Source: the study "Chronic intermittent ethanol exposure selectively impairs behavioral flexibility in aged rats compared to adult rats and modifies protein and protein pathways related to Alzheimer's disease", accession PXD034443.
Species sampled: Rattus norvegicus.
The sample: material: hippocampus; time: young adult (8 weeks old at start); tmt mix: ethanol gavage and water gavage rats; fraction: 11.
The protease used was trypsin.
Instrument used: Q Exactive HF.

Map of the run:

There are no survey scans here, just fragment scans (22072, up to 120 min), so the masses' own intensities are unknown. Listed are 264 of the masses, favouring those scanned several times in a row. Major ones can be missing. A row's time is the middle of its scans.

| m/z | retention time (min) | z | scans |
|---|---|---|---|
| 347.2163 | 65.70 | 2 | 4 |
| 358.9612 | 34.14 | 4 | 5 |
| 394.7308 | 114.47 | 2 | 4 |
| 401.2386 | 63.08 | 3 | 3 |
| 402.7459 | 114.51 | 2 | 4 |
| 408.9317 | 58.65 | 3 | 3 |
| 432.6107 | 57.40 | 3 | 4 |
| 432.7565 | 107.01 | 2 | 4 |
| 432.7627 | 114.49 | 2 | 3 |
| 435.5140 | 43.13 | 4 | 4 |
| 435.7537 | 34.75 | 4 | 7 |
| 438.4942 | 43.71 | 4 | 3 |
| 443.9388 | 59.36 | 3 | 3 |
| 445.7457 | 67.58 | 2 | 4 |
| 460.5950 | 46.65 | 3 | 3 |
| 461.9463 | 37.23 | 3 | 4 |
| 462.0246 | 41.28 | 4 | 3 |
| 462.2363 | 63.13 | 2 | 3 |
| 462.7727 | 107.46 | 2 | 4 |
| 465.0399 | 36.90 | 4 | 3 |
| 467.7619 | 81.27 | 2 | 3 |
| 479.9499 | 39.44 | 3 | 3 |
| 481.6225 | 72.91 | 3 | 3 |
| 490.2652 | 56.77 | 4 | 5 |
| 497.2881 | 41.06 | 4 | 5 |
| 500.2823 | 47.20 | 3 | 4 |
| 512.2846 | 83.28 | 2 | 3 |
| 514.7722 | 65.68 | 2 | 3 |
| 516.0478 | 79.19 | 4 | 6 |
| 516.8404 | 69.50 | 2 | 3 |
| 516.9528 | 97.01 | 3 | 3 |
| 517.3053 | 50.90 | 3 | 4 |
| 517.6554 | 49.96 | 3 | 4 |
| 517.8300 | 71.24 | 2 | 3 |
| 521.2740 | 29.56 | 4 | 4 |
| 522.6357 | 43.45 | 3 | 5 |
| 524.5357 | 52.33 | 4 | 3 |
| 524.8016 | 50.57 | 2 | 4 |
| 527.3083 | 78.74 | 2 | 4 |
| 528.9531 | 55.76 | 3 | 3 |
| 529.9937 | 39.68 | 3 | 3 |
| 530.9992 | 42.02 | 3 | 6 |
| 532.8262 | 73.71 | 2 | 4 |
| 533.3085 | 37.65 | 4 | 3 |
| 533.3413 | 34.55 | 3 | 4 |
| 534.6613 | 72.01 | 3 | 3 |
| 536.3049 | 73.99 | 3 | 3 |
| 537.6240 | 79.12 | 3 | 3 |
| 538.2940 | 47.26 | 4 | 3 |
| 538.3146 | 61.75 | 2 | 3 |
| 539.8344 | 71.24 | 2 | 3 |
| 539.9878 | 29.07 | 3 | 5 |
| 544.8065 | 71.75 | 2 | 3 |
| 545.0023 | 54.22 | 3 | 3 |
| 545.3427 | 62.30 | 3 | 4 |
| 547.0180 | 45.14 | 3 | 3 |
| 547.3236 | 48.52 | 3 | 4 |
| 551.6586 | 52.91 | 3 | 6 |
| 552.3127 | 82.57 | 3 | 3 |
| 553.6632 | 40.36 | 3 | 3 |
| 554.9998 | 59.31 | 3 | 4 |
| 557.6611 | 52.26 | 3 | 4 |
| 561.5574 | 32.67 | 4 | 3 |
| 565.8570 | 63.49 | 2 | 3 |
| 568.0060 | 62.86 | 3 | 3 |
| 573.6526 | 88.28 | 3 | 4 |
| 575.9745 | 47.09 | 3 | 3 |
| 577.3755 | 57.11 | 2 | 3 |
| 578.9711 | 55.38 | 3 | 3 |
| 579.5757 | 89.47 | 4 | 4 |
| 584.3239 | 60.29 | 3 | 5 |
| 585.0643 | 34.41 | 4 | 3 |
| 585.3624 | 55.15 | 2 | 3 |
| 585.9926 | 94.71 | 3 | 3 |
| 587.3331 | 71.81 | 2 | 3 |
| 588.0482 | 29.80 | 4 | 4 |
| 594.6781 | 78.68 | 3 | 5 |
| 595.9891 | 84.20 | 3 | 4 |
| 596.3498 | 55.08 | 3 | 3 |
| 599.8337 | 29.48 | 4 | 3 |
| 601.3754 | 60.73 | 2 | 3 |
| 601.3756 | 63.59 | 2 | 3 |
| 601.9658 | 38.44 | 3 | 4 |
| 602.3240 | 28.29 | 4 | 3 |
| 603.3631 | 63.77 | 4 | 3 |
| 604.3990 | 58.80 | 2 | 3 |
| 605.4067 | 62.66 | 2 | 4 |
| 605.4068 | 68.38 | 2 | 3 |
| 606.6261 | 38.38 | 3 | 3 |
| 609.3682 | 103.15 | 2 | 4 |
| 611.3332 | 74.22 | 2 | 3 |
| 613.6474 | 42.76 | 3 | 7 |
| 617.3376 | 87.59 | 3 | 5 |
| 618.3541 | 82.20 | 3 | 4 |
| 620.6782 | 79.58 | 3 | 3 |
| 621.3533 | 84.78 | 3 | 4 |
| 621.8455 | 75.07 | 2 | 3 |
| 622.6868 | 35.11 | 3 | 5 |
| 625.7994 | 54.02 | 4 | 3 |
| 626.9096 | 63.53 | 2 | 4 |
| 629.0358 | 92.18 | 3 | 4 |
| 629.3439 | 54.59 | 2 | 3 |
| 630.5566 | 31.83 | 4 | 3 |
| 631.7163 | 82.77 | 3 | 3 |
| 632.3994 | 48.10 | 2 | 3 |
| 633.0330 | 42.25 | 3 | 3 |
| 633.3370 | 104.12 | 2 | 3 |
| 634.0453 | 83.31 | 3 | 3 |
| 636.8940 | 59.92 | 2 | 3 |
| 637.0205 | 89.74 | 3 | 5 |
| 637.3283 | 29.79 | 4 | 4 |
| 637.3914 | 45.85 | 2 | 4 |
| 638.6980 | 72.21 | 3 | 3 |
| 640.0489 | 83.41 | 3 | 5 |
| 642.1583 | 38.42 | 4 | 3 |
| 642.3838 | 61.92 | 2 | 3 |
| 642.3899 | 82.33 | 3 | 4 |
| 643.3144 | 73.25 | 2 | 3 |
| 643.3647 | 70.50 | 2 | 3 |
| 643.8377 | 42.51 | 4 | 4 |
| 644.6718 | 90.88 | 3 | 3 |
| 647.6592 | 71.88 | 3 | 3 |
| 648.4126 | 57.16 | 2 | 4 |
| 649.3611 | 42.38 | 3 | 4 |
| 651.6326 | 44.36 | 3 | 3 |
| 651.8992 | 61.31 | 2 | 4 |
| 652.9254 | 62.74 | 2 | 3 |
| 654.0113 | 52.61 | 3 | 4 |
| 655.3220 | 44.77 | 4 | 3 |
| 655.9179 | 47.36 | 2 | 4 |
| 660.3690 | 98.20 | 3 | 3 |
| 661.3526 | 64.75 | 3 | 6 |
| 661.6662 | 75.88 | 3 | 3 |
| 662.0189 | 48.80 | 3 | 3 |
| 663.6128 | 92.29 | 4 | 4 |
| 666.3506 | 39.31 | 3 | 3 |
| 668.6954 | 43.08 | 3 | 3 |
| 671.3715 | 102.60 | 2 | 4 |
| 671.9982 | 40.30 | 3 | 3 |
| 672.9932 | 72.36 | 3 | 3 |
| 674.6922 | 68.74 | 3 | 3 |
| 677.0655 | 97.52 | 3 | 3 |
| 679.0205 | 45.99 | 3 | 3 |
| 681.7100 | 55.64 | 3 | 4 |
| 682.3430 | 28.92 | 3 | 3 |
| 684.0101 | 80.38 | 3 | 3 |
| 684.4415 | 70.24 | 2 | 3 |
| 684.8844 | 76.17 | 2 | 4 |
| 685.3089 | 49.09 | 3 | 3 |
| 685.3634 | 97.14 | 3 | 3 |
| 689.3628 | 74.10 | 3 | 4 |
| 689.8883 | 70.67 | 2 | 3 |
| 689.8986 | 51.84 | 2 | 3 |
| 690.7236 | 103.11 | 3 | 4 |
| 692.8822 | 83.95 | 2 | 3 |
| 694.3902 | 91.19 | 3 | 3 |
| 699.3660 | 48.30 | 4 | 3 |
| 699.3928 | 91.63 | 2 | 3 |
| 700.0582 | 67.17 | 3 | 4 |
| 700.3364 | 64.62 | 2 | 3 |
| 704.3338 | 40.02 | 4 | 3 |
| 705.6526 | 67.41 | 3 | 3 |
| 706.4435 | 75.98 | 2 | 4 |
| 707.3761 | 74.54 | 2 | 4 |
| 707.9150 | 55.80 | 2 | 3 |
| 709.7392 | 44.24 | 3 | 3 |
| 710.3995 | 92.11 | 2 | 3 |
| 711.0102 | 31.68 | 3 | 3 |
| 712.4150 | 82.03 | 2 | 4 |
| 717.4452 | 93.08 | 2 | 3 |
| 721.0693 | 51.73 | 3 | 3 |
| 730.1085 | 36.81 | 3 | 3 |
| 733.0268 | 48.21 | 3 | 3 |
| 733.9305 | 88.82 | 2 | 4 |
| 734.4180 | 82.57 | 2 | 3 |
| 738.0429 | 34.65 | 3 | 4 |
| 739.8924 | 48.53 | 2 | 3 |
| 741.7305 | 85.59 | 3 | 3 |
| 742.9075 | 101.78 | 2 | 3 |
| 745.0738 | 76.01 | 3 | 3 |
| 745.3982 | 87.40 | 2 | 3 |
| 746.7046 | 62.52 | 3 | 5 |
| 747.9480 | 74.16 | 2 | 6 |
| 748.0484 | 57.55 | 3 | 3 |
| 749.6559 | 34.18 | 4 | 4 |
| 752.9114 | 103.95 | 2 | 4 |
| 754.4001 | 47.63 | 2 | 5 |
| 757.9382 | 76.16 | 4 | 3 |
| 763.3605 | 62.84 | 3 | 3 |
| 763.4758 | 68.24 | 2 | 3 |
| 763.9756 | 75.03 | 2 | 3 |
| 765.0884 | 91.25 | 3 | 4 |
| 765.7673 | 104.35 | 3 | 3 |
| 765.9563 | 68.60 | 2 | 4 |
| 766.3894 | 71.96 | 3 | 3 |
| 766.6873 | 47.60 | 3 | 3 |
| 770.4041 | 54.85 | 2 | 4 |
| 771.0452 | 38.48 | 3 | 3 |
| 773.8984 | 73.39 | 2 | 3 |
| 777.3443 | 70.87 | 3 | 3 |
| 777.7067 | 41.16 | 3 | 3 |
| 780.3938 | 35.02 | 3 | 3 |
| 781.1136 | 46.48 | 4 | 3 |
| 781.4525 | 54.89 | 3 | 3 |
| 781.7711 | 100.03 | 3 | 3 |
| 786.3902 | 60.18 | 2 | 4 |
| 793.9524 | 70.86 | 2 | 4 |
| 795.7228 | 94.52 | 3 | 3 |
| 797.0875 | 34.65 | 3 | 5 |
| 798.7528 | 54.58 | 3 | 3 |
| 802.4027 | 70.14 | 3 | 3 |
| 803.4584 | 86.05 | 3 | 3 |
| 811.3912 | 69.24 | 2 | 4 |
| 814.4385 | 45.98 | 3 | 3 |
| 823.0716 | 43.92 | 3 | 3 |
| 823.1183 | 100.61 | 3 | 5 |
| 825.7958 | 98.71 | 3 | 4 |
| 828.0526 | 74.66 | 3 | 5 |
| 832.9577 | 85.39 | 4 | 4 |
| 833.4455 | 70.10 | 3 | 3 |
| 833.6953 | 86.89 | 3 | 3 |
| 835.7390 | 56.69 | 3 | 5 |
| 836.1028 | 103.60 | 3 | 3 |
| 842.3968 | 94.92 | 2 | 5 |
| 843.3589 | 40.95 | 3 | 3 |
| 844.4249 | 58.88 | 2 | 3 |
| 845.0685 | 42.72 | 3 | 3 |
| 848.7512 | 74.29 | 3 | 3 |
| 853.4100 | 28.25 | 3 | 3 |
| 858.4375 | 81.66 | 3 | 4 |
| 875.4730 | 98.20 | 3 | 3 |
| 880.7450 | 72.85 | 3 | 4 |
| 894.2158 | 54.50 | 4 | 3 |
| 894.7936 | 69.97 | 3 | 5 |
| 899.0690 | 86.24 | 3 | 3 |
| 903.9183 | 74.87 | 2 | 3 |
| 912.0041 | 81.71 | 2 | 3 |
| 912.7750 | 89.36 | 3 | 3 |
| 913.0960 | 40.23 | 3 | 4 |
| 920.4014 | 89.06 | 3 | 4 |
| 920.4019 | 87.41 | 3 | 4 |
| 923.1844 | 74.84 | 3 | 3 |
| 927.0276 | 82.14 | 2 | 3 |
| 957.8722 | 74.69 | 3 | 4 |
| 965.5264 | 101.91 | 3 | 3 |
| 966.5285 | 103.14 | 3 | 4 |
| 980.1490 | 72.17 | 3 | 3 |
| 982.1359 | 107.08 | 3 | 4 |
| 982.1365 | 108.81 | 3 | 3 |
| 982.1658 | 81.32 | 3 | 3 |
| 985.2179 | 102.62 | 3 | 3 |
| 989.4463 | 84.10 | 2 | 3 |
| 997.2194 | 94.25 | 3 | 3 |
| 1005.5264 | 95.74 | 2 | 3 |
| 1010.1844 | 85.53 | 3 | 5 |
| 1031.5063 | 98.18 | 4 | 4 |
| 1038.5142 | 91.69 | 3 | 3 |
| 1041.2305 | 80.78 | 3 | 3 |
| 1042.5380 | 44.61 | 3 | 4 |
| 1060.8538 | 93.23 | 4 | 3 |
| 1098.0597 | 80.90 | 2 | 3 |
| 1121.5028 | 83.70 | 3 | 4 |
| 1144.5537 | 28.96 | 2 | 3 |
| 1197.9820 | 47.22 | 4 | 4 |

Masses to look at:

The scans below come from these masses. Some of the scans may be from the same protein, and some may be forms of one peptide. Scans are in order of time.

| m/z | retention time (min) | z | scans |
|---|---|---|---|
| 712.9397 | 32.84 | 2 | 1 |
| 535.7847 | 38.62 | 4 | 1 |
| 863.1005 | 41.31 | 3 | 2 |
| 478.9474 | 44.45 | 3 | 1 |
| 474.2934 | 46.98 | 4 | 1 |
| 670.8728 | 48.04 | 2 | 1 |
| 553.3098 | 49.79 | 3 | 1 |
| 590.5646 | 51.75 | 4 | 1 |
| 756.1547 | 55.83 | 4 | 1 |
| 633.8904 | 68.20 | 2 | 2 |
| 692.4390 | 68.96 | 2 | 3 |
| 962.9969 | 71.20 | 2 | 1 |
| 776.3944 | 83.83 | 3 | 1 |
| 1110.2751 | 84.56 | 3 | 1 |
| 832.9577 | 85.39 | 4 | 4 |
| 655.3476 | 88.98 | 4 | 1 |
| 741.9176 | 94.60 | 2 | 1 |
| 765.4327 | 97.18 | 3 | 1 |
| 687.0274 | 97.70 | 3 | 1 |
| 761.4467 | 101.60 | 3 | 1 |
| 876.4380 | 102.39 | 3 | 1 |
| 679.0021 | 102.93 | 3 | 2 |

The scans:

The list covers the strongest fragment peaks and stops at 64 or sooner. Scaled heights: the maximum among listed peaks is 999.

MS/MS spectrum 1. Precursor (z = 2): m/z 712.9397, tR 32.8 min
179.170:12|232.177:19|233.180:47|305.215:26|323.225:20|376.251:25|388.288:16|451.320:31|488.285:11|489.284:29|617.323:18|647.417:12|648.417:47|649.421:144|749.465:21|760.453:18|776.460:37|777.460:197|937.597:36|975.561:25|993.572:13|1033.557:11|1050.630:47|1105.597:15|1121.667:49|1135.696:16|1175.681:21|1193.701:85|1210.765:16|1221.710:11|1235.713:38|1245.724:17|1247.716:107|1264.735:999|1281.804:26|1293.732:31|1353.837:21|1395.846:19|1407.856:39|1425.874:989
Explained peaks: -
Best candidate: unassigned

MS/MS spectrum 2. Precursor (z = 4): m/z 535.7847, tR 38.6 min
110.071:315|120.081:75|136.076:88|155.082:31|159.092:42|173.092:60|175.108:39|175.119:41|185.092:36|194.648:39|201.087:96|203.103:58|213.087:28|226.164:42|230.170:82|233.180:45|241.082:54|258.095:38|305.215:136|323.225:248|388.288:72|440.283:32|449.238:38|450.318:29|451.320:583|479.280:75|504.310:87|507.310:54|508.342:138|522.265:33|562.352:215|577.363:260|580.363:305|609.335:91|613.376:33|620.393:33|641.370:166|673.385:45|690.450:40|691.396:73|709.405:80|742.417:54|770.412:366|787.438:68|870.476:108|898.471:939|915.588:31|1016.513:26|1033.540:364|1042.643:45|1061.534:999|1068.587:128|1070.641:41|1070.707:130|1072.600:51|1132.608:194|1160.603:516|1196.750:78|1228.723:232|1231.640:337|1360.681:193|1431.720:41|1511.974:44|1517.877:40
Explained peaks: 451.320 [y1 +K[TMTpro]], 226.164 [y1^2+], 580.363 [y2 +E], 709.405 [y3 +E], 504.310 [b2 +[TMTpro]-AQ], 641.370 [b3 +H], 770.412 [b4 +E], 898.471 [b5 +Q], 1061.534 [b6 +Y], 1160.603 [b7 +V], 1231.640 [b8 +A], 1360.681 [b9 +E], 1431.720 [b10 +A], 562.352 [y2-H2O], 691.396 [y3-H2O], 522.265 [b6-H2O^2+], 613.376 [a3], 742.417 [a4], 870.476 [a5], 1033.540 [a6], 1132.608 [a7], 173.092 [int AE-CO], 201.087 [int AE], 110.071 [imm H], 136.076 [imm Y], 305.215 [cleaved tag]
Best candidate: [TMTpro]-AQHEQYVAEAEEK[TMTpro] [99%]
Source protein: CAP-Gly domain-containing linker protein 2 (Clip2, O55156)

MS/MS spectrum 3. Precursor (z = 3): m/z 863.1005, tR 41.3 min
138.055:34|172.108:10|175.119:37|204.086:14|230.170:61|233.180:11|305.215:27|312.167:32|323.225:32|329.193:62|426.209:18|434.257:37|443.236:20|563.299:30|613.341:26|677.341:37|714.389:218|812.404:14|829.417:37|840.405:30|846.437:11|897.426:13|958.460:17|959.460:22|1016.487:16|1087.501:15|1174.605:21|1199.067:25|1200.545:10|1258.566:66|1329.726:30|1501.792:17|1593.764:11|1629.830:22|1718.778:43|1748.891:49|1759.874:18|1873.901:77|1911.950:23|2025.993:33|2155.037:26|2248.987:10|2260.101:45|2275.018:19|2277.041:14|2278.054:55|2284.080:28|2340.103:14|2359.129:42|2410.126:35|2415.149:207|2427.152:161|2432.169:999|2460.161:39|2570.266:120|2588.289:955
Explained peaks: 175.119 [y1 +R], 329.193 [y3 +PG], 443.236 [y4 +N], 613.341 [y6 +GL], 714.389 [y7 +T], 829.417 [y8 +D], 958.460 [y9 +E], 1087.501 [y10 +E], 1258.566 [y12 +GN], 434.257 [b1 +[TMTpro]-E], 563.299 [b2 +E], 677.341 [b3 +N], 840.405 [b4 +Y], 897.426 [b5 +G], 1329.726 [b6 +K[TMTpro]], 1629.830 [b9 +GNE], 1873.901 [b11 +ED], 1016.487 [b13^2+ +TG], 312.167 [y3-NH3], 426.209 [y4-NH3], 305.215 [cleaved tag]
Best candidate: [TMTpro]-EENYGK[TMTpro]GNEEDTGLNPGR [99%]
Source protein: Receptor-type tyrosine-protein phosphatase zeta (Ptprz1, Q62656)

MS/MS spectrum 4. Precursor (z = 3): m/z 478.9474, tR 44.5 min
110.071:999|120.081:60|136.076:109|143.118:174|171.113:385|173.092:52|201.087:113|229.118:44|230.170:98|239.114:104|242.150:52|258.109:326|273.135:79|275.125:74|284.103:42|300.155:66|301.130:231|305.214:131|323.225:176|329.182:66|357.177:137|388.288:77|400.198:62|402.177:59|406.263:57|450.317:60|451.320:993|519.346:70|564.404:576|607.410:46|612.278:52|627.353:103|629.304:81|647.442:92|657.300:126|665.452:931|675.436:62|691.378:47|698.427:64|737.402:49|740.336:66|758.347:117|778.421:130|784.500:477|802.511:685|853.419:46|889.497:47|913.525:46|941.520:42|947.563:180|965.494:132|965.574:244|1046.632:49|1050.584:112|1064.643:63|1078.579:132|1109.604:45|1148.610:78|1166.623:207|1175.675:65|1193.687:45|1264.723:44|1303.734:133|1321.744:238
Explained peaks: 451.320 [y1 +K[TMTpro]], 564.404 [y2 +L], 665.452 [y3 +T], 802.511 [y4 +H], 965.574 [y5 +Y], 1064.643 [y6 +V], 1193.687 [y7 +E], 1264.723 [y8 +A], 1321.744 [y9 +G], 171.113 [b2 +LG], 242.150 [b3 +A], 647.442 [y3-H2O], 784.500 [y4-H2O], 947.563 [y5-H2O], 1046.632 [y6-H2O], 1175.675 [y7-H2O], 1303.734 [y9-H2O], 853.419 [b8-H2O], 143.118 [a2], 173.092 [int AE-CO], 201.087 [int AE], 229.118 [int EV], 239.114 [int HT], 258.109 [int GAE], 273.135 [int YH-CO], 300.155 [int AEV], 301.130 [int YH], 357.177 [int GAEV], 400.198 [int VYH], 402.177 [int YHT], 110.071 [imm H], 136.076 [imm Y], 305.214 [cleaved tag]
Best candidate: LGAEVYHTLK[TMTpro] [99%]
Source protein: Gamma-enolase (Eno2, P07323)

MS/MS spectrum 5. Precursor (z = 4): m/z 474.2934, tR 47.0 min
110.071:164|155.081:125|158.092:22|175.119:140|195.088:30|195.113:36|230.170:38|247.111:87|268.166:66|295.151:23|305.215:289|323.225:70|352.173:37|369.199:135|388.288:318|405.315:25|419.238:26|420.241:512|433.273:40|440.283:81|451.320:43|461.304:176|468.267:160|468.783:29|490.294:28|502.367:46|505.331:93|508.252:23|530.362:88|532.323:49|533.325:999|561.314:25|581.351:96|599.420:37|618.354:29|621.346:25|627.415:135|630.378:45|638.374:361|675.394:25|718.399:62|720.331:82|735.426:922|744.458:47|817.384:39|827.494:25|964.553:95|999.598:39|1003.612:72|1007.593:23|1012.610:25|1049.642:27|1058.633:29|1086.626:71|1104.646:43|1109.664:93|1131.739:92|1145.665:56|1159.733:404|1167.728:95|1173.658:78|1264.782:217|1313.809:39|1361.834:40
Explained peaks: 175.119 [y1 +R], 369.199 [y3 +GH], 468.267 [y4 +V], 581.351 [y5 +L], 638.374 [y6 +G], 735.426 [y7 +P], 1167.728 [y8 +K[TMTpro]], 1264.782 [y9 +P], 1361.834 [y10 +P], 420.241 [b1 +[TMTpro]-D], 533.325 [b2 +L], 630.378 [b3 +P], 1159.733 [b5 +PK[TMTpro]], 1313.809 [b7 +PG], 158.092 [y1-NH3], 295.151 [y2-NH3], 352.173 [y3-NH3], 621.346 [y6-NH3], 718.399 [y7-NH3], 505.331 [a2], 1131.739 [a5], 155.081 [int PG], 195.088 [int GH], 195.113 [int PP], 268.166 [int PGL], 502.367 [int PK[TMTpro]-CO], 530.362 [int PK[TMTpro]], 561.314 [int PGLVGH], 627.415 [int PPK[TMTpro]], 110.071 [imm H], 305.215 [cleaved tag]
Best candidate: [TMTpro]-DLPPK[TMTpro]PGLVGHR [99%]
Source protein: Glycerophosphodiester phosphodiesterase domain containing 2 (Gdpd2, A0ABK0LW95)

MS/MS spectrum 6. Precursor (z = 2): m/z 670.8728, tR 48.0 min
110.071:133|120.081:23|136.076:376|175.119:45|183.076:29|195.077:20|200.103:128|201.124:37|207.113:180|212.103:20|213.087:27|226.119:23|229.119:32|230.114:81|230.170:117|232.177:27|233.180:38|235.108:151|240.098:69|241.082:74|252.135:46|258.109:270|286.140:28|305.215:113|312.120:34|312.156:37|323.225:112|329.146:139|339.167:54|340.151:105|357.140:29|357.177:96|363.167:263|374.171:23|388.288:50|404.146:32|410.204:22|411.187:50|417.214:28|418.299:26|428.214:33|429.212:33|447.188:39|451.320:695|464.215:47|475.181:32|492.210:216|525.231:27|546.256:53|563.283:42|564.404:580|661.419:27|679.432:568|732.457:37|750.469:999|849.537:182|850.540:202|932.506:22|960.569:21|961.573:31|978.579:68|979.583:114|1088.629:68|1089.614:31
Explained peaks: 451.320 [y1 +K[TMTpro]], 564.404 [y2 +L], 679.432 [y3 +D], 750.469 [y4 +A], 849.537 [y5 +V], 978.579 [y6 +E], 235.108 [b2 +YA], 363.167 [b3 +Q], 492.210 [b4 +E], 661.419 [y3-H2O], 732.457 [y4-H2O], 960.569 [y6-H2O], 1088.629 [y7-H2O], 1089.614 [y7-NH3], 475.181 [b4-NH3], 207.113 [a2], 464.215 [a4], 200.103 [int AQ], 201.124 [int EV-CO], 229.119 [int EV], 230.114 [int QE-CO], 240.098 [int QE-H2O], 258.109 [int QE], 286.140 [int VAD], 329.146 [int AQE], 339.167 [int QEV-H2O], 357.177 [int QEV], 428.214 [int AQEV], 136.076 [imm Y], 305.215 [cleaved tag]
Best candidate: YAQEVADLK[TMTpro] [99%]
Source protein: CAP-Gly domain-containing linker protein 2 (Clip2, O55156)

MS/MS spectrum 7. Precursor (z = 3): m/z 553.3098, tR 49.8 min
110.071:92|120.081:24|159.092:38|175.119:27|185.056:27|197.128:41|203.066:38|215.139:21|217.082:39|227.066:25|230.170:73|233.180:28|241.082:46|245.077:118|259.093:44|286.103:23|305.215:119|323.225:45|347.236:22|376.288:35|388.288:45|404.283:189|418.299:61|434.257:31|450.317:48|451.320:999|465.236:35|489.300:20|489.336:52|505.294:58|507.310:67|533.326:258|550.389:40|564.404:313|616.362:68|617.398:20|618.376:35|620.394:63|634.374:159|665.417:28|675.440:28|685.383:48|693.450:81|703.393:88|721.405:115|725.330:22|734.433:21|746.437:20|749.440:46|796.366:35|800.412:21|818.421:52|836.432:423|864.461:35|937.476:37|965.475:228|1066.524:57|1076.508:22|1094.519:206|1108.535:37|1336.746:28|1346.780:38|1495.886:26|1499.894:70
Explained peaks: 451.320 [y1 +K[TMTpro]], 564.404 [y2 +I], 693.450 [y3 +E], 404.283 [b1 +[TMTpro]-V], 533.326 [b2 +E], 634.374 [b3 +T], 721.405 [b4 +S], 836.432 [b5 +D], 965.475 [b6 +E], 1094.519 [b7 +E], 675.440 [y3-H2O], 616.362 [b3-H2O], 703.393 [b4-H2O], 818.421 [b5-H2O], 1076.508 [b7-H2O], 376.288 [a1], 937.476 [a6], 1066.524 [a7], 185.056 [int SD-H2O], 203.066 [int SD], 217.082 [int DE-CO], 227.066 [int DE-H2O], 241.082 [int EE-H2O], 245.077 [int DE], 259.093 [int EE], 305.215 [cleaved tag]
Best candidate: [TMTpro]-VETSDEEIK[TMTpro] [99%]
Source protein: Epoxide hydrolase 1 (Ephx1, P07687)

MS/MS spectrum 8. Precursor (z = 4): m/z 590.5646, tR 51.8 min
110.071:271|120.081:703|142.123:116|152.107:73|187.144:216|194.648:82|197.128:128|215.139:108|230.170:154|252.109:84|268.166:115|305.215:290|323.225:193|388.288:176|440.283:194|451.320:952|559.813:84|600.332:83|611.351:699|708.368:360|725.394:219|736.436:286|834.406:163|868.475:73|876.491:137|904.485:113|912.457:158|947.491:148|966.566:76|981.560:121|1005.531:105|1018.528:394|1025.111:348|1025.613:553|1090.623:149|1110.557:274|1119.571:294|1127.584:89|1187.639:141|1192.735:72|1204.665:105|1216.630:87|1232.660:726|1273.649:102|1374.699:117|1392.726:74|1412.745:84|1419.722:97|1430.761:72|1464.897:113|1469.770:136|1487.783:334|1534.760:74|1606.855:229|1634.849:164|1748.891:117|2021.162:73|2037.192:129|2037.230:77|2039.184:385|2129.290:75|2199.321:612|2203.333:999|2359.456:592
Explained peaks: 451.320 [y1 +K[TMTpro]], 611.351 [y2 +C[Carbamidomethyl]], 725.394 [y3 +N], 1127.584 [y7], 981.560 [b6], 559.813 [b7^2+ +H], 1232.660 [b8 +N], 1430.761 [b10 +PT], 1487.783 [b11 +G], 1634.849 [b12 +F], 1748.891 [b13 +N], 708.368 [y3-NH3], 912.457 [y5-NH3], 1110.557 [y7-NH3], 1412.745 [b10-H2O], 1469.770 [b11-H2O], 1204.665 [a8], 1606.855 [a12], 110.071 [imm H], 120.081 [imm F], 305.215 [cleaved tag]
Best candidate: [TMTpro]-LTALDYHNPTGFNC[Carbamidomethyl]K[TMTpro] [99%]
Source protein: RNA transcription, translation and transport factor protein (Rtraf, Q6QI16)

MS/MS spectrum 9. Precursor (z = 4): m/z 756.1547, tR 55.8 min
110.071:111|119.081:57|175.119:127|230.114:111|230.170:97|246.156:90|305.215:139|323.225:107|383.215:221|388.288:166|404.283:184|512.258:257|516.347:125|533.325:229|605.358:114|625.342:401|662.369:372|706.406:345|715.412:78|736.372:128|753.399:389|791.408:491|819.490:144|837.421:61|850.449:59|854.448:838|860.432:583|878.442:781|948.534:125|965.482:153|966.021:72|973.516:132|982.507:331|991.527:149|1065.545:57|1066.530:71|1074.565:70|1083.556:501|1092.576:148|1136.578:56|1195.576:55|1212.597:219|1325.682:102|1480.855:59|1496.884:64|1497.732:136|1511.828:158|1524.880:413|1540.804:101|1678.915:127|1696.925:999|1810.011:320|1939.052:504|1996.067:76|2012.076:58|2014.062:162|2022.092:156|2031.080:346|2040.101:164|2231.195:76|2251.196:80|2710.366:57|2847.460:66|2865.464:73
Explained peaks: 175.119 [y1 +R], 246.156 [y2 +A], 383.215 [y3 +H], 512.258 [y4 +E], 625.342 [y5 +L], 753.399 [y6 +Q], 854.448 [y7 +T], 982.507 [y8 +Q], 1083.556 [y9 +T], 1212.597 [y10 +E], 1325.682 [y11 +L], 1497.732 [y13 +GD], 2031.080 [y15 +TK[TMTpro]], 2231.195 [y17 +SI], 404.283 [b1 +[TMTpro]-V], 533.325 [b2 +E], 662.369 [b3 +E], 791.408 [b4 +E], 878.442 [b5 +S], 991.527 [b6 +I], 1092.576 [b7 +T], 1524.880 [b8 +K[TMTpro]], 1696.925 [b10 +GD], 1810.011 [b11 +L], 1939.052 [b12 +E], 2040.101 [b13 +T], 736.372 [y6-NH3], 837.421 [y7-NH3], 965.482 [y8-NH3], 1065.545 [y9-H2O], 1066.530 [y9-NH3], 1195.576 [y10-NH3], 2014.062 [y15-NH3], 860.432 [b5-H2O], 973.516 [b6-H2O], 1074.565 [b7-H2O], 1678.915 [b10-H2O], 2022.092 [b13-H2O], 2251.196 [b15-H2O], 850.449 [a5], 1496.884 [a8], 230.114 [int TQ], 605.358 [int K[TMTpro]GD], 706.406 [int TK[TMTpro]GD], 110.071 [imm H], 305.215 [cleaved tag]
Best candidate: [TMTpro]-VEEESITK[TMTpro]GDLETQTQLEHAR [99%]
Source protein: CAP-Gly domain-containing linker protein 2 (Clip2, O55156)

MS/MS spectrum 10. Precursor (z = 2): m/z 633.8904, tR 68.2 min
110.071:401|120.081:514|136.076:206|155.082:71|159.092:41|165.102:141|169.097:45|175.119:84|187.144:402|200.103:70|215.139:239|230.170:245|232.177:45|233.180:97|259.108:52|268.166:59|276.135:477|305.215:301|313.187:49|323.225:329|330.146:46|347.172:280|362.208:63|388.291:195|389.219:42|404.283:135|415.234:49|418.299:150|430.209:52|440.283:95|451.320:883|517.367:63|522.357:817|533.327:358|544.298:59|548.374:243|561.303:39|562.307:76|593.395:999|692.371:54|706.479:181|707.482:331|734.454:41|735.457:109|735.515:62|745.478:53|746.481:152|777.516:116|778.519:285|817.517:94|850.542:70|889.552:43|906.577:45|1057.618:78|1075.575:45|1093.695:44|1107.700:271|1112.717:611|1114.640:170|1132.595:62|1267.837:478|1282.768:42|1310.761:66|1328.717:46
Explained peaks: 451.320 [y1 +K[TMTpro]], 522.357 [y2 +A], 593.395 [y3 +A], 706.479 [y4 +I], 777.516 [y5 +A], 215.139 [b2 +TI], 362.208 [b3 +F], 561.303 [b5 +QA], 187.144 [a2], 313.187 [int QAI], 347.172 [int FQA], 389.219 [int IFQ], 120.081 [imm F], 305.215 [cleaved tag]
Best candidate: TIFQAIAAK[TMTpro] [99%]
Source protein: 6-phosphogluconate dehydrogenase, decarboxylating (Pgd, P85968)

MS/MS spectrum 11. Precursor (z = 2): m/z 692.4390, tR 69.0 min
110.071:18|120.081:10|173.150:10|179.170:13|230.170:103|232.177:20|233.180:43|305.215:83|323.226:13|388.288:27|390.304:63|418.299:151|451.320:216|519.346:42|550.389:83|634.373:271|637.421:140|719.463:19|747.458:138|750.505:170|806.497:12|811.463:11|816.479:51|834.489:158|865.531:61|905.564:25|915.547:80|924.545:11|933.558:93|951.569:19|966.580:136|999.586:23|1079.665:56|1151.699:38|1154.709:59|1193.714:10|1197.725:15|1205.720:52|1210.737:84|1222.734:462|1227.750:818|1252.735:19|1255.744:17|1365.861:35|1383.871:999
Explained peaks: 451.320 [y1 +K[TMTpro]], 550.389 [y2 +V], 637.421 [y3 +S], 750.505 [y4 +L], 865.531 [y5 +D], 966.580 [y6 +T], 418.299 [b1 +[TMTpro]-L], 519.346 [b2 +T], 634.373 [b3 +D], 747.458 [b4 +L], 834.489 [b5 +S], 933.558 [b6 +V], 816.479 [b5-H2O], 915.547 [b6-H2O], 390.304 [a1], 719.463 [a4], 806.497 [a5], 905.564 [a6], 1383.871 [precursor], 305.215 [cleaved tag]
Best candidate: [TMTpro]-LTDLSVK[TMTpro] [99%]
Source protein: Tyrosine-protein kinase Fyn (Fyn, Q62844)

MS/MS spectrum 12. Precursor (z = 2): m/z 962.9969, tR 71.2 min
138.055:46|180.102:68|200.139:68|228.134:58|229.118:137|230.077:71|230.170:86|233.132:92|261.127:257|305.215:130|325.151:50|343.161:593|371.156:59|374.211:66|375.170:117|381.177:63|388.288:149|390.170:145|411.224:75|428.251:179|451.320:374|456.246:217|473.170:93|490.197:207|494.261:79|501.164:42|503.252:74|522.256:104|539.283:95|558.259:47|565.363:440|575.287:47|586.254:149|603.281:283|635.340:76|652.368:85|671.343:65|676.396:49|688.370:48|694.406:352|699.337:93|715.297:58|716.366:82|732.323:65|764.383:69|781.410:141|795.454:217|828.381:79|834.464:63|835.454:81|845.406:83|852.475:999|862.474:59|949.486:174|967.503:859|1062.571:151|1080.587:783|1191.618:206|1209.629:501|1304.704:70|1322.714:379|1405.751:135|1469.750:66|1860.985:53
Explained peaks: 451.320 [y1 +K[TMTpro]], 565.363 [y2 +N], 694.406 [y3 +E], 795.454 [y4 +T], 852.475 [y5 +G], 967.503 [y6 +D], 1080.587 [y7 +L], 1209.629 [y8 +E], 1322.714 [y9 +L], 1469.750 [y10 +M[Oxidation]], 229.118 [b2 +LD], 343.161 [b3 +N], 456.246 [b4 +L], 603.281 [b5 +M[Oxidation]], 716.366 [b6 +L], 845.406 [b7 +E], 676.396 [y3-H2O], 834.464 [y5-H2O], 835.454 [y5-NH3], 949.486 [y6-H2O], 1062.571 [y7-H2O], 1191.618 [y8-H2O], 1304.704 [y9-H2O], 1405.751 [y10-CH4SO], 325.151 [b3-H2O], 539.283 [b5-CH4SO], 586.254 [b5-NH3], 652.368 [b6-CH4SO], 699.337 [b6-NH3], 781.410 [b7-CH4SO], 828.381 [b7-NH3], 428.251 [a4], 575.287 [a5], 688.370 [a6], 200.139 [int NL-CO], 228.134 [int NL], 230.077 [int DN], 233.132 [int LM[Oxidation]-CO], 261.127 [int LM[Oxidation]], 374.211 [int LM[Oxidation]L], 375.170 [int NLM[Oxidation]], 390.170 [int M[Oxidation]LE], 490.197 [int DNLM[Oxidation]], 503.252 [int LM[Oxidation]LE], 305.215 [cleaved tag]
Best candidate: LDNLM[Oxidation]LELDGTENK[TMTpro] [99%]
Source protein: Gamma-enolase (Eno2, P07323)

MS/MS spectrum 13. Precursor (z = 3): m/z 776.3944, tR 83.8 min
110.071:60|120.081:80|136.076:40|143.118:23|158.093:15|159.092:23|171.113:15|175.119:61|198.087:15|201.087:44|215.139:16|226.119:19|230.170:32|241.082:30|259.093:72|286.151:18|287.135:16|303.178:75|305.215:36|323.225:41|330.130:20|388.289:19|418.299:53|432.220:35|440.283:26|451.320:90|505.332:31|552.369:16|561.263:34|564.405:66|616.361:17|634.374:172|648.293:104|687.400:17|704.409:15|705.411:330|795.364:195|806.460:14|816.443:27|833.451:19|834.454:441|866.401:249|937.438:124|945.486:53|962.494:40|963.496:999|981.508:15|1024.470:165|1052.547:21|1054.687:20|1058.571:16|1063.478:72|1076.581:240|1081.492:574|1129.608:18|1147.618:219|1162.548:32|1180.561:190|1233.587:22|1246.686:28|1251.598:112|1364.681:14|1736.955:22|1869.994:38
Explained peaks: 175.119 [y1 +R], 303.178 [y2 +Q], 432.220 [y3 +E], 561.263 [y4 +E], 648.293 [y5 +S], 795.364 [y6 +F], 866.401 [y7 +A], 937.438 [y8 +A], 1024.470 [y9 +S], 1081.492 [y10 +G], 1180.561 [y11 +V], 1251.598 [y12 +A], 1364.681 [y13 +L], 418.299 [b1 +[TMTpro]-L], 505.332 [b2 +S], 634.374 [b3 +E], 705.411 [b4 +A], 834.454 [b5 +E], 963.496 [b6 +E], 1076.581 [b7 +L], 1147.618 [b8 +A], 1246.686 [b9 +V], 158.093 [y1-NH3], 286.151 [y2-NH3], 1063.478 [y10-H2O], 1162.548 [y11-H2O], 1233.587 [y12-H2O], 616.361 [b3-H2O], 687.400 [b4-H2O], 816.443 [b5-H2O], 945.486 [b6-H2O], 1058.571 [b7-H2O], 1129.608 [b8-H2O], 806.460 [a5], 143.118 [int AV-CO], 171.113 [int AV], 201.087 [int EA], 241.082 [int EE-H2O], 259.093 [int EE], 287.135 [int GSAA], 330.130 [int EAE], 120.081 [imm F], 305.215 [cleaved tag]
Best candidate: [TMTpro]-LSEAEELAVGSAAFSEEQR [99%]
Source protein: Peroxisomal biogenesis factor 26 (Pex26, A6ILB8)

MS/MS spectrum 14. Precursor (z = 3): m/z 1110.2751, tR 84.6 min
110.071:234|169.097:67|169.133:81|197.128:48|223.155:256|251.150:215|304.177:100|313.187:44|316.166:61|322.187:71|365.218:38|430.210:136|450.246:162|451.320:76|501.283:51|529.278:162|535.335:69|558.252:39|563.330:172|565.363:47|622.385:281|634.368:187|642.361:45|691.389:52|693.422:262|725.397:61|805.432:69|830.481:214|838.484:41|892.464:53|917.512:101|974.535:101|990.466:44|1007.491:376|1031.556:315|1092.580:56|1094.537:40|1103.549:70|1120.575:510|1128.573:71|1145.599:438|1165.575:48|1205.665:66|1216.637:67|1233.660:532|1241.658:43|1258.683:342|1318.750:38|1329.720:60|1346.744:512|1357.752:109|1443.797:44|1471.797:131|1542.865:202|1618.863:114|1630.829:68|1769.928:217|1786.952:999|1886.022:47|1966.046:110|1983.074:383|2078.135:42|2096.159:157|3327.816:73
Explained peaks: 451.320 [y1 +K[TMTpro]], 565.363 [y2 +N], 622.385 [y3 +G], 693.422 [y4 +A], 830.481 [y5 +H], 917.512 [y6 +S], 974.535 [y7 +G], 1031.556 [y8 +G], 1145.599 [y9 +N], 1258.683 [y10 +I], 1357.752 [y11 +V], 1471.797 [y12 +N], 1618.863 [y13 +F], 1786.952 [y15 +PA], 1886.022 [y16 +V], 1983.074 [y17 +P], 2096.159 [y18 +L], 251.150 [b2 +HI], 322.187 [b3 +A], 450.246 [b4 +Q], 563.330 [b5 +L], 634.368 [b6 +A], 691.389 [b7 +G], 805.432 [b8 +N], 892.464 [b9 +S], 1007.491 [b10 +D], 1120.575 [b11 +L], 1233.660 [b12 +I], 1346.744 [b13 +L], 1443.797 [b14 +P], 1542.865 [b15 +V], 1128.573 [y9-NH3], 1241.658 [y10-NH3], 1769.928 [y15-NH3], 1966.046 [y17-NH3], 2078.135 [y18-H2O], 304.177 [b3-H2O], 990.466 [b10-NH3], 1103.549 [b11-NH3], 1216.637 [b12-NH3], 1329.720 [b13-NH3], 223.155 [a2], 535.335 [a5], 1092.580 [a11], 1205.665 [a12], 1318.750 [a13], 169.097 [int PA], 169.133 [int PV-CO], 197.128 [int PV], 313.187 [int IAQ], 316.166 [int PAF], 365.218 [int PVPA], 430.210 [int PAFN], 529.278 [int PAFNV], 642.361 [int PAFNVI], 110.071 [imm H]
Best candidate: HIAQLAGNSDLILPVPAFNVINGGSHAGNK[TMTpro] [99%]
Source protein: Gamma-enolase (Eno2, P07323)

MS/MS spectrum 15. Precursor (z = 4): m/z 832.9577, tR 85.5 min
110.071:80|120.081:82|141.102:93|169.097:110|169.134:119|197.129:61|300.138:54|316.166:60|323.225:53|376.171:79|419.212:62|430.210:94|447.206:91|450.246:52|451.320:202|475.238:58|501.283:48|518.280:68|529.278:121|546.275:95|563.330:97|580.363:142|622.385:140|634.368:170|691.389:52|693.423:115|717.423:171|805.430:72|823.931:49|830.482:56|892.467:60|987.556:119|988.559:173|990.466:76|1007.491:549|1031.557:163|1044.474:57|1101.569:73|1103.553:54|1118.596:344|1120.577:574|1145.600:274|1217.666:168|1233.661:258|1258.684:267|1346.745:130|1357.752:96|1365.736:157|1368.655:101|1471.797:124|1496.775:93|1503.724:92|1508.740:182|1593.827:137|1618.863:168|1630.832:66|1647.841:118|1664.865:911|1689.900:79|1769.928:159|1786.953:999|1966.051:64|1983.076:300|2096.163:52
Same neutral mass as scan 14, in a different charge state. The peaks in common include scan 14's y9, y10, y11, y12, y13, y15, y17 and y18.
Explained peaks: 451.320 [y1 +K[TMTpro]], 622.385 [y3 +GN], 693.423 [y4 +A], 830.482 [y5 +H], 1031.557 [y8 +GGS], 1145.600 [y9 +N], 1258.684 [y10 +I], 1357.752 [y11 +V], 1471.797 [y12 +N], 1618.863 [y13 +F], 1689.900 [y14 +A], 1786.953 [y15 +P], 1983.076 [y17 +PV], 2096.163 [y18 +L], 450.246 [b4], 563.330 [b5 +L], 634.368 [b6 +A], 691.389 [b7 +G], 805.430 [b8 +N], 892.467 [b9 +S], 1007.491 [b10 +D], 1120.577 [b11 +L], 1233.661 [b12 +I], 1346.745 [b13 +L], 1769.928 [y15-NH3], 1966.051 [y17-NH3], 990.466 [b10-NH3], 1103.553 [b11-NH3], 141.102 [int PA-CO], 169.097 [int PA], 169.134 [int PV-CO], 197.129 [int PV], 316.166 [int PAF], 430.210 [int PAFN], 529.278 [int PAFNV], 110.071 [imm H], 120.081 [imm F]
Best candidate: HIAQLAGNSDLILPVPAFNVINGGSHAGNK[TMTpro] [99%]
Source protein: Gamma-enolase (Eno2, P07323)

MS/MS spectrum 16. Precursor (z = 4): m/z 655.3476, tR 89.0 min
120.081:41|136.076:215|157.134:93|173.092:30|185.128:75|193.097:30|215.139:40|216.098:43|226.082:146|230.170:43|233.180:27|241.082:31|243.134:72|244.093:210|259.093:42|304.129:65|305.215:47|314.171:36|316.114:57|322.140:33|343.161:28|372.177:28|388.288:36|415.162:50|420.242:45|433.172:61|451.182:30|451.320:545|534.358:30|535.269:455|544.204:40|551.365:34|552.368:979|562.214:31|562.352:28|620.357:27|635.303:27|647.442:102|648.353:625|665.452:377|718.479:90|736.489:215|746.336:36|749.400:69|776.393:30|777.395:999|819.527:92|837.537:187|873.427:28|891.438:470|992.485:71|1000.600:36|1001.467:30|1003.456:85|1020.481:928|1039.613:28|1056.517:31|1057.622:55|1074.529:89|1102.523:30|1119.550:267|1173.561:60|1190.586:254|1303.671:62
Explained peaks: 451.320 [y1 +K[TMTpro]], 552.368 [y2 +T], 665.452 [y3 +L], 736.489 [y4 +A], 837.537 [y5 +T], 1000.600 [y6 +Y], 1057.622 [y7 +G], 420.242 [b1 +[TMTpro]-D], 535.269 [b2 +D], 648.353 [b3 +L], 777.395 [b4 +E], 891.438 [b5 +N], 1020.481 [b6 +E], 1119.550 [b7 +V], 1190.586 [b8 +A], 1303.671 [b9 +L], 534.358 [y2-H2O], 647.442 [y3-H2O], 718.479 [y4-H2O], 819.527 [y5-H2O], 1039.613 [y7-H2O], 873.427 [b5-H2O], 1003.456 [b6-NH3], 1102.523 [b7-NH3], 1173.561 [b8-NH3], 620.357 [a3], 749.400 [a4], 992.485 [a6], 157.134 [int AL-CO], 173.092 [int TA], 185.128 [int AL], 215.139 [int LT], 216.098 [int EN-CO], 226.082 [int EN-H2O], 241.082 [int EE-H2O], 243.134 [int LE], 244.093 [int EN], 259.093 [int EE], 304.129 [int GYT-H2O], 314.171 [int ALE], 316.114 [int EEG], 322.140 [int GYT], 343.161 [int NEV], 372.177 [int LEE], 451.182 [int EGYT], 136.076 [imm Y], 305.215 [cleaved tag]
Best candidate: [TMTpro]-DDLENEVALEEGYTALTK[TMTpro] [99%]
Source protein: Proenkephalin-B (Pdyn, P06300)

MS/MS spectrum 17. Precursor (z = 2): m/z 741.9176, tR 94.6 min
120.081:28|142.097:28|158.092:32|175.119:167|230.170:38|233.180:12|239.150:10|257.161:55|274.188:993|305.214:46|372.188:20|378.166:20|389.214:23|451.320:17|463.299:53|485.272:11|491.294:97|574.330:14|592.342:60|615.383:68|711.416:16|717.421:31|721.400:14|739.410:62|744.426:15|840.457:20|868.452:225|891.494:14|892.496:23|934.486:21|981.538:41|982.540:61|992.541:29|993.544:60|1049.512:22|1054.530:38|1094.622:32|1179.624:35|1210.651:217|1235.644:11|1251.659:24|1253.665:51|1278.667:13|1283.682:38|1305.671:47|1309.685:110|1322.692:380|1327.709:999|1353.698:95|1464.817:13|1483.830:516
Explained peaks: 175.119 [y1 +R], 274.188 [y2 +V], 389.214 [y3 +D], 615.383 [y5 +IL], 744.426 [y6 +E], 891.494 [y7 +F], 992.541 [y8 +T], 491.294 [b1 +[TMTpro]-W], 592.342 [b2 +T], 739.410 [b3 +F], 868.452 [b4 +E], 981.538 [b5 +I], 1094.622 [b6 +L], 158.092 [y1-NH3], 257.161 [y2-NH3], 372.188 [y3-NH3], 485.272 [y4-NH3], 574.330 [b2-H2O], 721.400 [b3-H2O], 463.299 [a1], 711.416 [a3], 840.457 [a4], 378.166 [int TFE], 120.081 [imm F], 305.214 [cleaved tag]
Best candidate: [TMTpro]-WTFEILDVR [99%]
Source protein: Mast/stem cell growth factor receptor (Kit, Q63116)

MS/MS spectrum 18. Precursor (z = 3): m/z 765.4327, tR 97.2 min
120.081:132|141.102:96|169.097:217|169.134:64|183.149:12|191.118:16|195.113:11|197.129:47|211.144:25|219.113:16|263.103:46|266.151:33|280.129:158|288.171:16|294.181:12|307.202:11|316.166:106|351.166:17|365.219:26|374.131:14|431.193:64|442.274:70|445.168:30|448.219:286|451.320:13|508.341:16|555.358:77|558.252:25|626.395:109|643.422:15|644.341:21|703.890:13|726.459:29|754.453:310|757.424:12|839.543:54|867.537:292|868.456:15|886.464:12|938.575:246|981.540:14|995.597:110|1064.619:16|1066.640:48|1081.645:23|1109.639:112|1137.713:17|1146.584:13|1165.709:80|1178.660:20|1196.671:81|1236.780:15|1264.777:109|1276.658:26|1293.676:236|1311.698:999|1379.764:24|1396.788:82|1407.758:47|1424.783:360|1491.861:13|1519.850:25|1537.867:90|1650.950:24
Explained peaks: 280.129 [y2 +FN], 351.166 [y3 +A], 448.219 [y4 +P], 644.341 [y6 +PV], 757.424 [y7 +L], 442.274 [b1 +[TMTpro]-H], 555.358 [b2 +I], 626.395 [b3 +A], 754.453 [b4 +Q], 867.537 [b5 +L], 938.575 [b6 +A], 995.597 [b7 +G], 1109.639 [b8 +N], 1196.671 [b9 +S], 1311.698 [b10 +D], 1424.783 [b11 +L], 1537.867 [b12 +I], 1650.950 [b13 +L], 263.103 [y2-NH3], 431.193 [y4-NH3], 1178.660 [b9-H2O], 1293.676 [b10-H2O], 1407.758 [b11-NH3], 703.890 [b11-H2O^2+], 1519.850 [b12-H2O], 726.459 [a4], 839.543 [a5], 1081.645 [a8], 1396.788 [a11], 141.102 [int PA-CO], 169.097 [int PA], 169.134 [int PV-CO], 183.149 [int LP-CO], 191.118 [int AF-CO], 197.129 [int PV], 211.144 [int LP], 219.113 [int AF], 294.181 [int PVP], 316.166 [int PAF], 365.219 [int PVPA], 374.131 [int GNSD], 120.081 [imm F]
Best candidate: [TMTpro]-HIAQLAGNSDLILPVPAFN [99%]
Source protein: Gamma-enolase (Eno2, P07323)

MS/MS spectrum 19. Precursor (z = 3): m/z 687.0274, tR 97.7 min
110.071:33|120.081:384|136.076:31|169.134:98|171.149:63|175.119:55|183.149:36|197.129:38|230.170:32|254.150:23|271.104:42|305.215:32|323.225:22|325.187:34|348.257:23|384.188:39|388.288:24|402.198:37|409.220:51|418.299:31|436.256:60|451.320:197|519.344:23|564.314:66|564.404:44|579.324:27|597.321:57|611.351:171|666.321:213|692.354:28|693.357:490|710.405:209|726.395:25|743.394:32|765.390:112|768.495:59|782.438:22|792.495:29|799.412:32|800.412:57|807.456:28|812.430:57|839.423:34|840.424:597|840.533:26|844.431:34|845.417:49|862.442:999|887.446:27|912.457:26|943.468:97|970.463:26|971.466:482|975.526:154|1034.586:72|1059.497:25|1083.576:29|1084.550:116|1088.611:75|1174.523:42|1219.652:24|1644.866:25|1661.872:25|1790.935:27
Explained peaks: 175.119 [y1 +R], 409.220 [y3 +SF], 666.321 [y6 +GAE], 765.390 [y7 +V], 862.442 [y8 +P], 975.526 [y9 +L], 1088.611 [y10 +I], 1219.652 [y11 +M], 436.256 [b1 +[TMTpro]-M], 564.314 [b2 +Q], 693.357 [b3 +E], 840.424 [b4 +F], 971.466 [b5 +M], 1084.550 [b6 +I], 844.431 [y8-H2O], 845.417 [y8-NH3], 812.430 [a4], 943.468 [a5], 169.134 [int PV-CO], 197.129 [int PV], 254.150 [int PVG], 325.187 [int PVGA], 120.081 [imm F], 305.215 [cleaved tag]
Best candidate: [TMTpro]-MQEFMILPVGAESFR [99%]
Source protein: Gamma-enolase (Eno2, P07323)

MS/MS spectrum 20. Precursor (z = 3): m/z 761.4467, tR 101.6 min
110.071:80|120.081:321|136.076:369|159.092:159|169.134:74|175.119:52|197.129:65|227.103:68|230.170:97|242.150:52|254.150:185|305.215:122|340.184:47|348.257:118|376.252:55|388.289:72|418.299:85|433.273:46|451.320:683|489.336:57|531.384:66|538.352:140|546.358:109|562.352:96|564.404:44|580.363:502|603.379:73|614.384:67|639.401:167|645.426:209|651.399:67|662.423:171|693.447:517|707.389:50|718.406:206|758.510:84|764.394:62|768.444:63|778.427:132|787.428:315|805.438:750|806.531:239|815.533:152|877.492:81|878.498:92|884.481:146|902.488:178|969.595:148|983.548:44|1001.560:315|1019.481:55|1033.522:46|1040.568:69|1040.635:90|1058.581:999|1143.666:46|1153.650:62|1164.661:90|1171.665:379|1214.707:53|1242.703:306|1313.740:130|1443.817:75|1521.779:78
Explained peaks: 451.320 [y1 +K[TMTpro]], 580.363 [y2 +E], 693.447 [y3 +L], 806.531 [y4 +I], 969.595 [y5 +Y], 1040.635 [y6 +A], 376.252 [b1 +[TMTpro]-A], 489.336 [b2 +L], 603.379 [b3 +N], 718.406 [b4 +D], 805.438 [b5 +S], 902.488 [b6 +P], 1001.560 [b7 +V], 1058.581 [b8 +G], 1171.665 [b9 +L], 1242.703 [b10 +A], 1313.740 [b11 +A], 562.352 [y2-H2O], 787.428 [b5-H2O], 884.481 [b6-H2O], 983.548 [b7-H2O], 1040.568 [b8-H2O], 1153.650 [b9-H2O], 348.257 [a1], 1143.666 [a9], 1214.707 [a10], 169.134 [int PV-CO], 197.129 [int PV], 242.150 [int GLA], 254.150 [int PVG], 136.076 [imm Y], 305.215 [cleaved tag]
Best candidate: [TMTpro]-ALNDSPVGLAAYILEK[TMTpro] [99%]
Source protein: Epoxide hydrolase 1 (Ephx1, P07687)

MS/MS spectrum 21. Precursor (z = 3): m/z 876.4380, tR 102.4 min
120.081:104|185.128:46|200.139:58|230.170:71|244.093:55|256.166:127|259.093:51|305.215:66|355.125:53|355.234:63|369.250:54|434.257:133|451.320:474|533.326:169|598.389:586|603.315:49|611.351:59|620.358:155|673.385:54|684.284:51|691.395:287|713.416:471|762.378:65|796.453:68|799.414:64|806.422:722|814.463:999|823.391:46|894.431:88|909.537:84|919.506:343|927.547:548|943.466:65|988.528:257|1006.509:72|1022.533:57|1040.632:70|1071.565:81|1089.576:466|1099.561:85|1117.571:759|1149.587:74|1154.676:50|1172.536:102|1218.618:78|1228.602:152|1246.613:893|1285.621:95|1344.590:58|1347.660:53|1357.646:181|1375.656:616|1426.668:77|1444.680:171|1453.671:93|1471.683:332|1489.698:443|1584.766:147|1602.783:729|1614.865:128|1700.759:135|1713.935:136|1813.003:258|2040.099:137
Explained peaks: 451.320 [y1 +K[TMTpro]], 598.389 [y2 +F], 713.416 [y3 +D], 814.463 [y4 +T], 927.547 [y5 +L], 1040.632 [y6 +L], 1154.676 [y7 +N], 434.257 [b1 +[TMTpro]-E], 533.326 [b2 +V], 620.358 [b3 +S], 691.395 [b4 +A], 806.422 [b5 +D], 919.506 [b6 +L], 1344.590 [b9 +S[Phospho]EE], 1700.759 [b12 +ENL], 796.453 [y4-H2O], 909.537 [y5-H2O], 673.385 [b4-H2O], 988.528 [b7-H3PO4], 1117.571 [b8-H3PO4], 1246.613 [b9-H3PO4], 1375.656 [b10-H3PO4], 1489.698 [b11-H3PO4], 1602.783 [b12-H3PO4], 244.093 [int EN], 259.093 [int EE], 120.081 [imm F], 305.215 [cleaved tag]
Best candidate: [TMTpro]-EVSADLS[Phospho]EEENLLTDFK[TMTpro] [99%]
Source protein: Receptor-type tyrosine-protein phosphatase zeta (Ptprz1, Q62656)

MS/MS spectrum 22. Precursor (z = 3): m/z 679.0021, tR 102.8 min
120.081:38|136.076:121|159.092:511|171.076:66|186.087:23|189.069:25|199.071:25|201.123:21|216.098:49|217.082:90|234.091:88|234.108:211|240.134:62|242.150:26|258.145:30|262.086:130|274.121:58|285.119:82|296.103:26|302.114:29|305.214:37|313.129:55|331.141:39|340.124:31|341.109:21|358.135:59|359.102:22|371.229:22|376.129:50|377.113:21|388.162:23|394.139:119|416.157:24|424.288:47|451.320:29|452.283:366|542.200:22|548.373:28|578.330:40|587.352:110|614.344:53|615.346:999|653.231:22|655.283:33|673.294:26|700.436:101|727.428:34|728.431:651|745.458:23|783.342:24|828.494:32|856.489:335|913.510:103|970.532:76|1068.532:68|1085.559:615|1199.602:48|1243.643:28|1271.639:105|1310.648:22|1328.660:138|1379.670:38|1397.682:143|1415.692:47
Explained peaks: 234.108 [y2 +TN], 394.139 [y3 +C[Carbamidomethyl]], 452.283 [b1 +[TMTpro]-F], 615.346 [b2 +Y], 728.431 [b3 +I], 856.489 [b4 +Q], 913.510 [b5 +G], 970.532 [b6 +G], 1085.559 [b7 +D], 1271.639 [b8 +W], 1328.660 [b9 +G], 1415.692 [b10 +S], 216.098 [y2-H2O], 217.082 [y2-NH3], 376.129 [y3-H2O], 377.113 [y3-NH3], 1068.532 [b7-NH3], 1310.648 [b9-H2O], 1397.682 [b10-H2O], 424.288 [a1], 587.352 [a2], 700.436 [a3], 828.494 [a4], 1243.643 [a8], 186.087 [int QG], 201.123 [int SL], 234.091 [int C[Carbamidomethyl]T-CO], 240.134 [int GSL-H2O], 242.150 [int IQ], 258.145 [int GSL], 262.086 [int C[Carbamidomethyl]T], 274.121 [int IC[Carbamidomethyl]], 302.114 [int DW], 313.129 [int WGS-H2O], 331.141 [int WGS], 358.135 [int QGGD], 371.229 [int GSLI], 416.157 [int GGDW], 120.081 [imm F], 136.076 [imm Y], 159.092 [imm W], 305.214 [cleaved tag]
Best candidate: [TMTpro]-FYIQGGDWGSLIC[Carbamidomethyl]TN [99%]
Source protein: Epoxide hydrolase 1 (Ephx1, P07687)

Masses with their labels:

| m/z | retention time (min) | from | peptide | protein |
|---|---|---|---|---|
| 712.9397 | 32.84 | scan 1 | unassigned | - |
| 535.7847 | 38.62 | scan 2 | [TMTpro]-AQHEQYVAEAEEK[TMTpro] | Clip2 |
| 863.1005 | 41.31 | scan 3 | [TMTpro]-EENYGK[TMTpro]GNEEDTGLNPGR | Ptprz1 |
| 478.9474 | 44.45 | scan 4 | LGAEVYHTLK[TMTpro] | Eno2 |
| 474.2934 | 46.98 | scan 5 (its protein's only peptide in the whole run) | [TMTpro]-DLPPK[TMTpro]PGLVGHR | Gdpd2 (rests on one peptide) |
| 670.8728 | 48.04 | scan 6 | YAQEVADLK[TMTpro] | Clip2 |
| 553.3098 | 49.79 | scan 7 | [TMTpro]-VETSDEEIK[TMTpro] | Ephx1 |
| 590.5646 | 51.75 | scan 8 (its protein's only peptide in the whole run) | [TMTpro]-LTALDYHNPTGFNC[Carbamidomethyl]K[TMTpro] | Rtraf (rests on one peptide) |
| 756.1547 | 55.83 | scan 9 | [TMTpro]-VEEESITK[TMTpro]GDLETQTQLEHAR | Clip2 |
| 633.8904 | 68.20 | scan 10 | TIFQAIAAK[TMTpro] | Pgd |
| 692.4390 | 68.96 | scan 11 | [TMTpro]-LTDLSVK[TMTpro] | Fyn |
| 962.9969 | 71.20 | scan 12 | LDNLM[Oxidation]LELDGTENK[TMTpro] | Eno2 |
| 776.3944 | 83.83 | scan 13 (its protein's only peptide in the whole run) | [TMTpro]-LSEAEELAVGSAAFSEEQR | Pex26 (rests on one peptide) |
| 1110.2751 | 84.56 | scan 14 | HIAQLAGNSDLILPVPAFNVINGGSHAGNK[TMTpro] | Eno2 |
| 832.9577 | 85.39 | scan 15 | HIAQLAGNSDLILPVPAFNVINGGSHAGNK[TMTpro] | Eno2 |
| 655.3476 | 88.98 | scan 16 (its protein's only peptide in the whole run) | [TMTpro]-DDLENEVALEEGYTALTK[TMTpro] | Pdyn (rests on one peptide) |
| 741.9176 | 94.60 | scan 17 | [TMTpro]-WTFEILDVR | Kit |
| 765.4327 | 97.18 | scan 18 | [TMTpro]-HIAQLAGNSDLILPVPAFN | Eno2 |
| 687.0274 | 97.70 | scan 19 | [TMTpro]-MQEFMILPVGAESFR | Eno2 |
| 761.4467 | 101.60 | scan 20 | [TMTpro]-ALNDSPVGLAAYILEK[TMTpro] | Ephx1 |
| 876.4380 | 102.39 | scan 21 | [TMTpro]-EVSADLS[Phospho]EEENLLTDFK[TMTpro] | Ptprz1 |
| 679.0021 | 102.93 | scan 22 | [TMTpro]-FYIQGGDWGSLIC[Carbamidomethyl]TN | Ephx1 |

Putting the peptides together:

- Scans 2, 6 and 9: 3 peptides of CAP-Gly domain-containing linker protein 2 (Clip2, O55156). These scans cover residues 402-414, 450-470 and 589-597 of its 1046 residues.
- Scans 3 and 21: 2 peptides of Receptor-type tyrosine-protein phosphatase zeta (Ptprz1, Q62656). These scans cover residues 430-447 and 570-586 of its 2316 residues.
- Scans 4, 12, 14, 15, 18 and 19: 5 peptides of Gamma-enolase (Eno2, P07323). These scans cover residues 90-103, 133-162, 165-179 and 184-193 of its 434 residues.
- Scans 7, 20 and 22: 3 peptides of Epoxide hydrolase 1 (Ephx1, P07687). These scans cover residues 53-61, 220-234 and 313-328 of its 455 residues.